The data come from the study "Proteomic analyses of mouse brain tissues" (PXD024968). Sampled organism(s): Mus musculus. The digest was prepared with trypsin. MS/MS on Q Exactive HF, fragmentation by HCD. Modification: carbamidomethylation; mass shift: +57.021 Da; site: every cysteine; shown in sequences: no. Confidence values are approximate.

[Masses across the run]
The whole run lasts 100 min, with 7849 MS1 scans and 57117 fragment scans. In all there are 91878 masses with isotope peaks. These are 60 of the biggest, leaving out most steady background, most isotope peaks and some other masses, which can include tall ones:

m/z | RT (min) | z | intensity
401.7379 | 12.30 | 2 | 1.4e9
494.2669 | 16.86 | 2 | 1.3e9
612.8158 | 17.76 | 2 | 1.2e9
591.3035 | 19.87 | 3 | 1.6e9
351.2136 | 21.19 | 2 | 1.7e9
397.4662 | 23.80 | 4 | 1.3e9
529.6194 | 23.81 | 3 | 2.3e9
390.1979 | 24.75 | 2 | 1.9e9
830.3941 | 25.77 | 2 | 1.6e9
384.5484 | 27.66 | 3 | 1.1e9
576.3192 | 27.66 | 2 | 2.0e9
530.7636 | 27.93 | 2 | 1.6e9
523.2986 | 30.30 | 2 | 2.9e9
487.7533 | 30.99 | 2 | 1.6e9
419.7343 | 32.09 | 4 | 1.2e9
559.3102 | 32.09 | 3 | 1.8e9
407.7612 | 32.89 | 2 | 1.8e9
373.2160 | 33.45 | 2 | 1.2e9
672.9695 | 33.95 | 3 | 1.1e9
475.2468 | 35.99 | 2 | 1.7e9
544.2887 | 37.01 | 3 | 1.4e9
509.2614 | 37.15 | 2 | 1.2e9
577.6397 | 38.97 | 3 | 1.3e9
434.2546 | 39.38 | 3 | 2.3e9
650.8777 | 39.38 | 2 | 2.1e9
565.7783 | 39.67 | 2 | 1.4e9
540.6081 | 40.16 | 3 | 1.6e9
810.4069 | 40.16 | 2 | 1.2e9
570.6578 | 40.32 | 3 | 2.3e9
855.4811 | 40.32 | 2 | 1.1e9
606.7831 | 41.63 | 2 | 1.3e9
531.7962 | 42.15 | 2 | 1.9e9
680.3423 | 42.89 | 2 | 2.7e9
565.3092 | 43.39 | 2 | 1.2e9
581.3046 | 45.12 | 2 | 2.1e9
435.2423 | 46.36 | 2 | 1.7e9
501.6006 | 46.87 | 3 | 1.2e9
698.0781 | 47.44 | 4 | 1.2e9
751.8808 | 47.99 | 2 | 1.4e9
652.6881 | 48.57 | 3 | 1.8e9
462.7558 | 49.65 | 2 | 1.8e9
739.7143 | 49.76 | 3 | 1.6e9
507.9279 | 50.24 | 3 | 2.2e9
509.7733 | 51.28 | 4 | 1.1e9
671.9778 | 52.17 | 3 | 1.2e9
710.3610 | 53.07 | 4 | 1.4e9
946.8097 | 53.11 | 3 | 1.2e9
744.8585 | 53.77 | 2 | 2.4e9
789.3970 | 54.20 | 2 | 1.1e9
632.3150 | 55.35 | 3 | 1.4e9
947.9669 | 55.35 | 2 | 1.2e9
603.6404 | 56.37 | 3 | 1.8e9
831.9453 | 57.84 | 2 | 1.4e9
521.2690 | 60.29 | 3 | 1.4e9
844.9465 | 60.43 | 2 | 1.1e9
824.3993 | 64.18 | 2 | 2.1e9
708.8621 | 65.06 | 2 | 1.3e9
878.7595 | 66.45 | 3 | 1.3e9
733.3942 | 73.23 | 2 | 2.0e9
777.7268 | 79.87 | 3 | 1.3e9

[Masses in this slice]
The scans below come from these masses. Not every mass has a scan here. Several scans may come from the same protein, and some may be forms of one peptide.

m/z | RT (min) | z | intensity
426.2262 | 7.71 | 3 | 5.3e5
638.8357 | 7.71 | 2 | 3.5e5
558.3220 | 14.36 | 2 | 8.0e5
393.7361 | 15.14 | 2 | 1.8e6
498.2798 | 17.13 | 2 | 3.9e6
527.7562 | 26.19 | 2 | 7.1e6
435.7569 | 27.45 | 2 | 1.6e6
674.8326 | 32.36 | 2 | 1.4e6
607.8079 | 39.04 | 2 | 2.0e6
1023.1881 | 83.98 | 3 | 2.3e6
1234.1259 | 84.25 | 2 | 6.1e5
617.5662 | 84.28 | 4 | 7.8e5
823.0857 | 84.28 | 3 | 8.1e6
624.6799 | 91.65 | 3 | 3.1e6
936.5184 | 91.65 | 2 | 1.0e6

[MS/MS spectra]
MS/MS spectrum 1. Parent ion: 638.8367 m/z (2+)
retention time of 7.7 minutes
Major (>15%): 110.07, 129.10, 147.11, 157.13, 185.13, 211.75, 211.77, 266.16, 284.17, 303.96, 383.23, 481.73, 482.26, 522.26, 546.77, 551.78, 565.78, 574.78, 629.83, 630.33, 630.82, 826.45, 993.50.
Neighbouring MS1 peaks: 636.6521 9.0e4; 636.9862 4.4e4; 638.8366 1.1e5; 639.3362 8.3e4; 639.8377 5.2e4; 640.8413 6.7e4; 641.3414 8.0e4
Top hit: ALEHAKDEVHK
P(correct): 99%
Source protein: Fibronectin type III and SPRY domain-containing protein 2 (Fsd2, Q8BZ52)
Marked peaks:
- 110.07: immonium H
- 129.10: y_1-H2O
- 147.11: y_1
- 157.13: a_2
- 185.13: b_2
- 266.16: y_2-H2O
- 284.17: y_2
- 482.26: y_8 2+
- 522.26: b_5
- 546.77: y_9 2+
- 565.78: b_10 2+
- 629.83: precursor-H2O 2+
- 630.33: precursor-NH3 2+
- 826.45: y_7
- 993.50: b_9

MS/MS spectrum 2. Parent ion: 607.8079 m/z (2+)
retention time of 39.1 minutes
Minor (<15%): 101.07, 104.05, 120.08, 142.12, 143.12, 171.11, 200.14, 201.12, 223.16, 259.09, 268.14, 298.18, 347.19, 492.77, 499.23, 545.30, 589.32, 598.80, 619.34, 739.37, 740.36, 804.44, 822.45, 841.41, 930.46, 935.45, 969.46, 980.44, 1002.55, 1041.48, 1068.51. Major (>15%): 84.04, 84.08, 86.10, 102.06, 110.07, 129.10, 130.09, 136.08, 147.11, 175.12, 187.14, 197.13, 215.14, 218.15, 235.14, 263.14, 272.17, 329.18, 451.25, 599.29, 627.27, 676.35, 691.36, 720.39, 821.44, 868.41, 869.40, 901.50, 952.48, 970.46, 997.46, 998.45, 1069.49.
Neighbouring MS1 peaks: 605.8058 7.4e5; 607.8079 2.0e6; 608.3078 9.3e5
Top hit: YVMTTTTLER
P(correct): 90%
Source protein: Eukaryotic translation initiation factor 2 subunit 1 (Eif2s1, Q6ZWX6)
Marked peaks:
- 84.04: immonium E-H2O
- 86.10: immonium L/I
- 102.06: immonium E
- 104.05: immonium M
- 136.08: immonium Y
- 175.12: y_1
- 235.14: a_2
- 263.14: b_2
- 598.80: precursor-H2O 2+
- 599.29: precursor-NH3 2+
- 619.34: y_5
- 720.39: y_6
- 821.44: y_7
- 935.45: y_8-NH3
- 952.48: y_8

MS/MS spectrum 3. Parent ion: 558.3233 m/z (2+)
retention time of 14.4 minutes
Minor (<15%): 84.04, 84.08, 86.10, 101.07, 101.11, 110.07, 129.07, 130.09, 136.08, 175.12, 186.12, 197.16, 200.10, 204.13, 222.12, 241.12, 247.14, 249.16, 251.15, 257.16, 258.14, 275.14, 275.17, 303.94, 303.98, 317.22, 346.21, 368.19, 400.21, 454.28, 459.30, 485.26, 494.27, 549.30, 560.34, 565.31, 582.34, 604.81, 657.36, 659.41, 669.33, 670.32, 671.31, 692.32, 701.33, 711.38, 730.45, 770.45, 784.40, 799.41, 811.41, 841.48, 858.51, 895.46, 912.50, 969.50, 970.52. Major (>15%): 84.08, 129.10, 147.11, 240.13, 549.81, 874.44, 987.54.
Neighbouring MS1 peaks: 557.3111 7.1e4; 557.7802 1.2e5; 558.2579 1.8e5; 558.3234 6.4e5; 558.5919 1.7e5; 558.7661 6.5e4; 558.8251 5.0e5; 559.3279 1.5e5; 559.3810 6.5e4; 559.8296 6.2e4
Top hit: KEQAVTLAQK
P(correct): 99%
Source protein: Succinate--CoA ligase [ADP-forming] subunit beta, mitochondrial (Sucla2, Q9Z2I9)
Marked peaks:
- 84.04: immonium E-H2O
- 84.08: immonium K-NH3
- 86.10: immonium L/I
- 101.07: immonium Q
- 101.11: a_1
- 129.10: y_1-H2O
- 130.09: y_1-NH3
- 147.11: y_1
- 240.13: b_2-H2O
- 241.12: b_2-NH3
- 257.16: y_2-H2O
- 258.14: b_2
- 275.17: y_2
- 346.21: y_3
- 368.19: b_3-H2O
- 459.30: y_4
- 494.27: y_9 2+
- 549.81: precursor-NH3 2+
- 560.34: y_5
- 657.36: b_6
- 659.41: y_6
- 730.45: y_7
- 770.45: b_7
- 841.48: b_8
- 858.51: y_8
- 970.52: y_9-NH3
- 987.54: y_9

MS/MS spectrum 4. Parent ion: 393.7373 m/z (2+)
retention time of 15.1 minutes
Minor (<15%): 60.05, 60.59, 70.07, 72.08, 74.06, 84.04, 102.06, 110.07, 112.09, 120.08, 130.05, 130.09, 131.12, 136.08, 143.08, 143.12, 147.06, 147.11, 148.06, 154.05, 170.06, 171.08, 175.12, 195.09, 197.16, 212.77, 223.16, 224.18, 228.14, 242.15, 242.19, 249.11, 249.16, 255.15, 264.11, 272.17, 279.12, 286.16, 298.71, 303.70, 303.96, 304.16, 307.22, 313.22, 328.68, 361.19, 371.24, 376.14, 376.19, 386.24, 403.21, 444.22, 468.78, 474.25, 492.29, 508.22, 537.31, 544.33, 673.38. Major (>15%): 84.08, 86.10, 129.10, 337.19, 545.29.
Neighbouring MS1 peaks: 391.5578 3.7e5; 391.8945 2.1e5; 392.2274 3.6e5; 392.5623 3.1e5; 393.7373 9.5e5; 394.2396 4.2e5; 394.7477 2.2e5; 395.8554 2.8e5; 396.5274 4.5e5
Top hit: IKAAMPR
P(correct): 99%
Source protein: Fumarate hydratase, mitochondrial (Fh, P97807)
Marked peaks:
- 70.07: immonium P
- 84.08: immonium K-NH3
- 86.10: immonium L/I
- 112.09: immonium R-NH3
- 175.12: y_1
- 224.18: b_2-H2O
- 242.19: b_2
- 255.15: y_2-NH3
- 272.17: y_2
- 313.22: b_3
- 328.68: y_6-NH3 2+
- 337.19: y_6 2+
- 403.21: y_3
- 474.25: y_4
- 545.29: y_5
- 673.38: y_6

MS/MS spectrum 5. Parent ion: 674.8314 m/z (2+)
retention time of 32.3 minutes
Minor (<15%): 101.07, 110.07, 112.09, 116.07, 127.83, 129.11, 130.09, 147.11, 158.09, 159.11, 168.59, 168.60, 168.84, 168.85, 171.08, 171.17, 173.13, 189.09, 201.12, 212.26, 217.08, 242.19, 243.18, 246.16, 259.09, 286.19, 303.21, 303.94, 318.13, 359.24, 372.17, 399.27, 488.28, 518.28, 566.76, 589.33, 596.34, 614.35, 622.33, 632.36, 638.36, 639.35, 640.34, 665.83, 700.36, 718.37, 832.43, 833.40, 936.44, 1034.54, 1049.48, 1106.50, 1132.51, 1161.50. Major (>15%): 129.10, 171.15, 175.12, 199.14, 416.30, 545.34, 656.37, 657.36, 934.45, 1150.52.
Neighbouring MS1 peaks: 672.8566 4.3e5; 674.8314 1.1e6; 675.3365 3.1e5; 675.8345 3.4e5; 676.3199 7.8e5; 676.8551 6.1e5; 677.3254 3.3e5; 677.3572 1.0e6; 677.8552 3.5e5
Top hit: VVTDTDETELAR
P(correct): 99%
Source protein: Eukaryotic translation initiation factor 2 subunit 1 (Eif2s1, Q6ZWX6)
Marked peaks:
- 112.09: immonium R-NH3
- 129.11: immonium R
- 158.09: y_1-NH3
- 171.15: a_2
- 173.13: internal VT-CO
- 175.12: y_1
- 189.09: internal TD-CO
- 199.14: b_2
- 201.12: internal VT
- 217.08: internal TD
- 246.16: y_2
- 318.13: internal TDT
- 359.24: y_3
- 488.28: y_4
- 566.76: y_10-H2O 2+
- 589.33: y_5
- 665.83: precursor-H2O 2+
- 700.36: y_6-H2O
- 718.37: y_6
- 833.40: y_7
- 934.45: y_8
- 1049.48: y_9
- 1132.51: y_10-H2O
- 1150.52: y_10

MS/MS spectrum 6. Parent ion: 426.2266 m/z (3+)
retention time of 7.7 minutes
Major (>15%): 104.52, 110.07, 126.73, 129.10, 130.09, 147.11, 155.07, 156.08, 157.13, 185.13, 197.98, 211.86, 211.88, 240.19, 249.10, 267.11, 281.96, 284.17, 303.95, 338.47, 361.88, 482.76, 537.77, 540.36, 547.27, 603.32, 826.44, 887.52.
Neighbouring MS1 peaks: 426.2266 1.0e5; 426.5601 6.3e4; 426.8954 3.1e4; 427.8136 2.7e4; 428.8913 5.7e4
Same neutral mass as scan 1, at another charge and at about the same time. Recurring here: that scan's b_2, y_1, y_2 and y_7.
Top hit: ALEHAKDEVHK
P(correct): 99%
Source protein: Fibronectin type III and SPRY domain-containing protein 2 (Fsd2, Q8BZ52)
Marked peaks:
- 110.07: immonium H
- 129.10: y_1-H2O
- 130.09: y_1-NH3
- 147.11: y_1
- 157.13: a_2
- 185.13: b_2
- 249.10: internal EH-H2O
- 267.11: internal EH
- 284.17: y_2
- 537.77: y_9-H2O 2+
- 603.32: y_10 2+
- 826.44: y_7

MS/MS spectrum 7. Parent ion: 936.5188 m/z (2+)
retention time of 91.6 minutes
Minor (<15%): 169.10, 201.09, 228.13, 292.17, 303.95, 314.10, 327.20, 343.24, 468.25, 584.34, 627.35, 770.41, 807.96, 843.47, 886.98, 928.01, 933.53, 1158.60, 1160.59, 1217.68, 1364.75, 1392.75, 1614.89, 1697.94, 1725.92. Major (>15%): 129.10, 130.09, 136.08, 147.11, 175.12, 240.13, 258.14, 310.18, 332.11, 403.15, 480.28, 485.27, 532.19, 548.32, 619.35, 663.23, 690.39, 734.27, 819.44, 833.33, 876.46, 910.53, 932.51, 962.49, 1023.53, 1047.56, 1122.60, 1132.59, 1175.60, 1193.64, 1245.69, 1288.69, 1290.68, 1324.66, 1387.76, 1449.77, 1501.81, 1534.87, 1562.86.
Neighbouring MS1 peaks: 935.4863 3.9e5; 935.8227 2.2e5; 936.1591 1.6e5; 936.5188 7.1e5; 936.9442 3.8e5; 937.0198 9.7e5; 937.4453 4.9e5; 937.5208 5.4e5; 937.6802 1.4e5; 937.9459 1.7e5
Top hit: VSALNVLQDLGLFGLYK, carrying a sodium ion in place of a proton (+21.982 Da) at an undetermined site
P(correct): 90%
Source protein: Electrogenic aspartate/glutamate antiporter SLC25A12, mitochondrial (Slc25a12, Q8BH59)
Marked peaks:
- 129.10: y_1-H2O
- 130.09: y_1-NH3
- 136.08: immonium Y
- 147.11: y_1
- 169.10: b_2-H2O
- 228.13: internal LN
- 240.13: b_3-H2O
- 258.14: b_3
- 292.17: y_2-H2O
- 310.18: y_2
- 327.20: internal LNV
- 468.25: b_5-NH3
- 480.28: y_4
- 485.27: b_5
- 584.34: b_6
- 627.35: y_5
- 807.96: y_14 2+
- 843.47: y_15 2+
- 886.98: y_16 2+
- 910.53: y_8
- 928.01: precursor-NH3 2+
- 962.49: b_9
- 1047.56: y_9
- 1132.59: b_11
- 1175.60: y_10
- 1217.68: a_12
- 1245.69: b_12
- 1288.69: y_11
- 1387.76: y_12
- 1392.75: b_13
- 1449.77: b_14
- 1501.81: y_13
- 1534.87: a_15
- 1562.86: b_15
- 1614.89: y_14
- 1725.92: b_16

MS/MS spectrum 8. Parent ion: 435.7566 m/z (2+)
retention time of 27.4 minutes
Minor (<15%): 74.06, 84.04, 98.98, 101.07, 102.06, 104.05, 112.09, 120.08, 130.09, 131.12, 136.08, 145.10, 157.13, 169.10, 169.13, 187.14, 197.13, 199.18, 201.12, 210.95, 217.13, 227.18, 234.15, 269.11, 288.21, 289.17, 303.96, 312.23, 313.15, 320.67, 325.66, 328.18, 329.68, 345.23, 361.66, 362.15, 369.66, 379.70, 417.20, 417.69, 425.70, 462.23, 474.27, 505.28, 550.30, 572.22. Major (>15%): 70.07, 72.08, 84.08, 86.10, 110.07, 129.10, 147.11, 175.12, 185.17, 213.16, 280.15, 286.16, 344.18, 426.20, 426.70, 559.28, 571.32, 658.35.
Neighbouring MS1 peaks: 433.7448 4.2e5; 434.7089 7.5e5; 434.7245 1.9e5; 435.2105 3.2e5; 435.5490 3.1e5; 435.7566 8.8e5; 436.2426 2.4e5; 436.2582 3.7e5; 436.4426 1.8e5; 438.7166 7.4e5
Top hit: VLSPEAVR
P(correct): 70%
Source protein: Glutaminase kidney isoform, mitochondrial (Gls, D3Z7P3), if the peptide is right
Marked peaks:
- 70.07: immonium P
- 72.08: immonium V
- 84.04: immonium E-H2O
- 86.10: immonium L/I
- 102.06: immonium E
- 112.09: immonium R-NH3
- 175.12: y_1
- 185.17: a_2
- 201.12: internal LS
- 213.16: b_2
- 286.16: y_5 2+
- 320.67: y_6-H2O 2+
- 329.68: y_6 2+
- 345.23: y_3
- 474.27: y_4
- 571.32: y_5
- 658.35: y_6

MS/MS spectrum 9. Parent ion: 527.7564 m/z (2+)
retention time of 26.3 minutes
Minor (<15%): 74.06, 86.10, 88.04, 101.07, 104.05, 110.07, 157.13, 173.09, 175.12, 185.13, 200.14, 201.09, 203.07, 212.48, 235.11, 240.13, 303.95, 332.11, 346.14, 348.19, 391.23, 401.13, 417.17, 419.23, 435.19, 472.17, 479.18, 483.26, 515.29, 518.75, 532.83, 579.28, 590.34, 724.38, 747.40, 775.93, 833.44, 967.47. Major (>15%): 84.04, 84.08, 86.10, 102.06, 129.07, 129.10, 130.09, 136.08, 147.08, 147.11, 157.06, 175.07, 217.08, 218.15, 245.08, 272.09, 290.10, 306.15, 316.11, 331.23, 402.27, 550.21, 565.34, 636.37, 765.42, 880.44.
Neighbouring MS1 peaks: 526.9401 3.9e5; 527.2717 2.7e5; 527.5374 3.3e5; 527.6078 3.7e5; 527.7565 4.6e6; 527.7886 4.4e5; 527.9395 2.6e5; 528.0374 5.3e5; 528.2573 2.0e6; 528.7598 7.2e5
Top hit: SSDEAYAIAK
P(correct): 99%
Source protein: Succinate--CoA ligase [ADP-forming] subunit beta, mitochondrial (Sucla2, Q9Z2I9)
Marked peaks:
- 84.04: immonium E-H2O
- 84.08: immonium K-NH3
- 86.10: immonium L/I
- 88.04: immonium D
- 102.06: immonium E
- 129.10: y_1-H2O
- 130.09: y_1-NH3
- 136.08: immonium Y
- 147.08: a_2
- 147.11: y_1
- 157.06: b_2-H2O
- 157.13: internal AI-CO
- 173.09: internal EA-CO
- 175.07: b_2
- 185.13: internal AI
- 200.14: y_2-H2O
- 201.09: internal EA
- 203.07: internal SD
- 217.08: internal DE-CO
- 218.15: y_2
- 235.11: internal AY
- 245.08: internal DE
- 272.09: b_3-H2O
- 290.10: b_3
- 306.15: internal AYA
- 316.11: internal DEA
- 331.23: y_3
- 332.11: internal SDE
- 348.19: internal YAI
- 401.13: b_4-H2O
- 402.27: y_4
- 419.23: internal AYAI
- 435.19: internal EAYA
- 479.18: internal DEAY
- 518.75: precursor-H2O 2+
- 565.34: y_5
- 636.37: y_6
- 747.40: y_7-H2O
- 765.42: y_7
- 880.44: y_8
- 967.47: y_9

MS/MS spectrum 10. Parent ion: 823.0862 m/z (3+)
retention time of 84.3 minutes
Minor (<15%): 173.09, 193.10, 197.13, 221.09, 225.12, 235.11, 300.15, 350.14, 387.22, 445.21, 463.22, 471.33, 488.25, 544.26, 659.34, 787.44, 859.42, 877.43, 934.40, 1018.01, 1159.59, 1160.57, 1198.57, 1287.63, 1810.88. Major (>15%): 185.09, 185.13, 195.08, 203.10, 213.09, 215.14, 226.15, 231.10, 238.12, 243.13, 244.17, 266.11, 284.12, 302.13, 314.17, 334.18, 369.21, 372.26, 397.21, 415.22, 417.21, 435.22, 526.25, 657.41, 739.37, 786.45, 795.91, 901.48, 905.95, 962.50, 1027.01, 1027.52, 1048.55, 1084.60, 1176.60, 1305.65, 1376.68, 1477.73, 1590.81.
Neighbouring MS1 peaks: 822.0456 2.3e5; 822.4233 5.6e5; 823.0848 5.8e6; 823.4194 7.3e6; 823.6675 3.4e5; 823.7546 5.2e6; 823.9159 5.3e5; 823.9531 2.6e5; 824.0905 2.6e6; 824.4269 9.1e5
Top hit: ETAIELGYLTAEQFDEWVKPK
P(correct): 99%
Source protein: Fumarate hydratase, mitochondrial (Fh, P97807)
Marked peaks:
- 173.09: internal TA
- 185.13: internal AI
- 193.10: internal GY-CO
- 197.13: internal LT-H2O
- 203.10: a_2
- 213.09: b_2-H2O
- 215.14: internal LT
- 221.09: internal GY
- 225.12: internal IE-H2O
- 226.15: y_2-H2O
- 231.10: b_2
- 243.13: internal IE
- 244.17: y_2
- 284.12: b_3-H2O
- 300.15: internal ELG
- 302.13: b_3
- 314.17: internal AIE
- 334.18: internal LGY
- 372.26: y_3
- 387.22: a_4
- 397.21: b_4-H2O
- 415.22: b_4
- 435.22: internal GYLT
- 463.22: internal ELGY
- 471.33: y_4
- 526.25: b_5-H2O
- 544.26: b_5
- 657.41: y_5
- 739.37: y_12 2+
- 786.45: y_6
- 795.91: y_13 2+
- 859.42: b_8-H2O
- 877.43: b_8
- 901.48: y_7
- 905.95: y_15 2+
- 962.50: y_16 2+
- 1018.01: y_17-H2O 2+
- 1027.01: y_17 2+
- 1027.52: y_17 2+ isotope
- 1048.55: y_8
- 1176.60: y_9
- 1287.63: y_10-H2O
- 1305.65: y_10
- 1376.68: y_11
- 1477.73: y_12
- 1590.81: y_13

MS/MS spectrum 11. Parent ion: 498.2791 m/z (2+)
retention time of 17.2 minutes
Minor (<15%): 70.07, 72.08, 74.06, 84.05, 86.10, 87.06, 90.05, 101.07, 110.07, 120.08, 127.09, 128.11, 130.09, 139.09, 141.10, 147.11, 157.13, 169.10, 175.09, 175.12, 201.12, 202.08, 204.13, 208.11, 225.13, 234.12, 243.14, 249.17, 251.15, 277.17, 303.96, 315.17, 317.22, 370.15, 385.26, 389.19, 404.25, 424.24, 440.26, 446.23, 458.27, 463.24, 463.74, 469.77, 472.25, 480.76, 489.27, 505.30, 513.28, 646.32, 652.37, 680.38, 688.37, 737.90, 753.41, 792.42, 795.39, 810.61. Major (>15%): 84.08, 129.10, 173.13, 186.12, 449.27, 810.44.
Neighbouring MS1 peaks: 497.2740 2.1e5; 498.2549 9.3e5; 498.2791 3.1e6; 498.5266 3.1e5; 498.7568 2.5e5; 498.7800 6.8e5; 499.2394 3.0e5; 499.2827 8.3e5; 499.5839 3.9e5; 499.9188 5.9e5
Top hit: GKGTFTSGLK
P(correct): 99%
Source protein: Succinate--CoA ligase [ADP-forming] subunit beta, mitochondrial (Sucla2, Q9Z2I9)
Marked peaks:
- 74.06: immonium T
- 84.08: immonium K-NH3
- 86.10: immonium L/I
- 120.08: immonium F
- 129.10: y_1-H2O
- 130.09: y_1-NH3
- 147.11: y_1
- 169.10: b_2-NH3
- 186.12: b_2
- 225.13: b_3-H2O
- 243.14: b_3
- 317.22: y_3
- 404.25: y_4
- 469.77: y_9 2+
- 489.27: precursor-H2O 2+
- 505.30: y_5
- 652.37: y_6
- 753.41: y_7
- 792.42: y_8-H2O
- 810.44: y_8

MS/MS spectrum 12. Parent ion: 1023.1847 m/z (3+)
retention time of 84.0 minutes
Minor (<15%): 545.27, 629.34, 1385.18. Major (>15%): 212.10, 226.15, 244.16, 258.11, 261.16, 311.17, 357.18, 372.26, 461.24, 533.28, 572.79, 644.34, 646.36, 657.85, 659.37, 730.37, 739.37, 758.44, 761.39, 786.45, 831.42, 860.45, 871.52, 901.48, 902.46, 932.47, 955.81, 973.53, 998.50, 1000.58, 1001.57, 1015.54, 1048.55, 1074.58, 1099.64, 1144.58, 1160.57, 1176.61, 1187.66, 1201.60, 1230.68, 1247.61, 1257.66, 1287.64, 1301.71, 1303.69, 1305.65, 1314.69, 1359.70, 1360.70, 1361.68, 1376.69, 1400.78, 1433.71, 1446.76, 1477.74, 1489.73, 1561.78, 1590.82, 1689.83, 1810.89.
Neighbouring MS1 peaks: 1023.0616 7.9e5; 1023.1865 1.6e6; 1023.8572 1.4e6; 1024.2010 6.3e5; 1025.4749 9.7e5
Relative to scan 10, the neutral mass is about 600.30 Da heavier. The peaks in common include scan 10's y_2, y_3, y_6, y_7, y_8, y_9, y_10 and y_11. Shifted by that mass: that scan's b_4 to 1015.54 (b_10 here), b_8 to 1477.74 (b_14 here).
Top hit: NGSTLKETAIELGYLTAEQFDEWVKPK
P(correct): 90%
Source protein: Fumarate hydratase, mitochondrial (Fh, P97807)
Marked peaks:
- 226.15: y_2-H2O
- 244.16: y_2
- 258.11: internal EQ
- 357.18: b_7-NH3 2+
- 372.26: y_3
- 572.79: b_11 2+
- 629.34: b_12 2+
- 657.85: b_13 2+
- 730.37: b_7
- 739.37: b_14 2+
- 786.45: y_6
- 831.42: b_8
- 901.48: y_7
- 902.46: b_9
- 998.50: b_10-NH3
- 1015.54: b_10
- 1048.55: y_8
- 1144.58: b_11
- 1176.61: y_9
- 1257.66: b_12
- 1287.64: y_10-H2O
- 1305.65: y_10
- 1314.69: b_13
- 1376.69: y_11
- 1477.74: b_14
- 1590.82: b_15
- 1810.89: y_15

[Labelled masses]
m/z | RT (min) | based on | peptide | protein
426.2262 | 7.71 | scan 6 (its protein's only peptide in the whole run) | ALEHAKDEVHK | Fsd2 (rests on one peptide)
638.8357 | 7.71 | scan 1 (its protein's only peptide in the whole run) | ALEHAKDEVHK | Fsd2 (rests on one peptide)
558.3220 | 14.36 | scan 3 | KEQAVTLAQK | Sucla2
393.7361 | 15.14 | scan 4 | IKAAMPR | Fh
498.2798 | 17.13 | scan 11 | GKGTFTSGLK | Sucla2
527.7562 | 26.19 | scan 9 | SSDEAYAIAK | Sucla2
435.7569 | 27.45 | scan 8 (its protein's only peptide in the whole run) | VLSPEAVR (uncertain) | Gls, if the peptide is right (rests on one peptide)
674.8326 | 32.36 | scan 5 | VVTDTDETELAR | Eif2s1
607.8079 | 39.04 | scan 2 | YVMTTTTLER | Eif2s1
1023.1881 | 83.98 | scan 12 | NGSTLKETAIELGYLTAEQFDEWVKPK | Fh
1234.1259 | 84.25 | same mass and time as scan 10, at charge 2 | ETAIELGYLTAEQFDEWVKPK | Fh
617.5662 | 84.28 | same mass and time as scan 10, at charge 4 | ETAIELGYLTAEQFDEWVKPK | Fh
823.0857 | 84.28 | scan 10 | ETAIELGYLTAEQFDEWVKPK | Fh
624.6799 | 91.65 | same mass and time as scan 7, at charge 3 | VSALNVLQDLGLFGLYK + a sodium ion in place of a proton (+21.982 Da) (site open) | Slc25a12
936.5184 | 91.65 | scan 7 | VSALNVLQDLGLFGLYK with a sodium ion in place of a proton (+21.982 Da); the site is not settled | Slc25a12

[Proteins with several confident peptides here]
- Scans 2 and 5: 2 peptides of Eukaryotic translation initiation factor 2 subunit 1 (Eif2s1, Q6ZWX6). These scans cover residues 235-244 and 277-288 of its 315 residues.
- Scans 3, 9 and 11: 3 peptides of Succinate--CoA ligase [ADP-forming] subunit beta, mitochondrial (Sucla2, Q9Z2I9). These scans cover residues 79-88, 107-116 and 216-225 of its 463 residues.
- Scans 4, 10 and 12: 3 peptides of Fumarate hydratase, mitochondrial (Fh, P97807). These scans cover residues 259-265 and 475-501 of its 507 residues.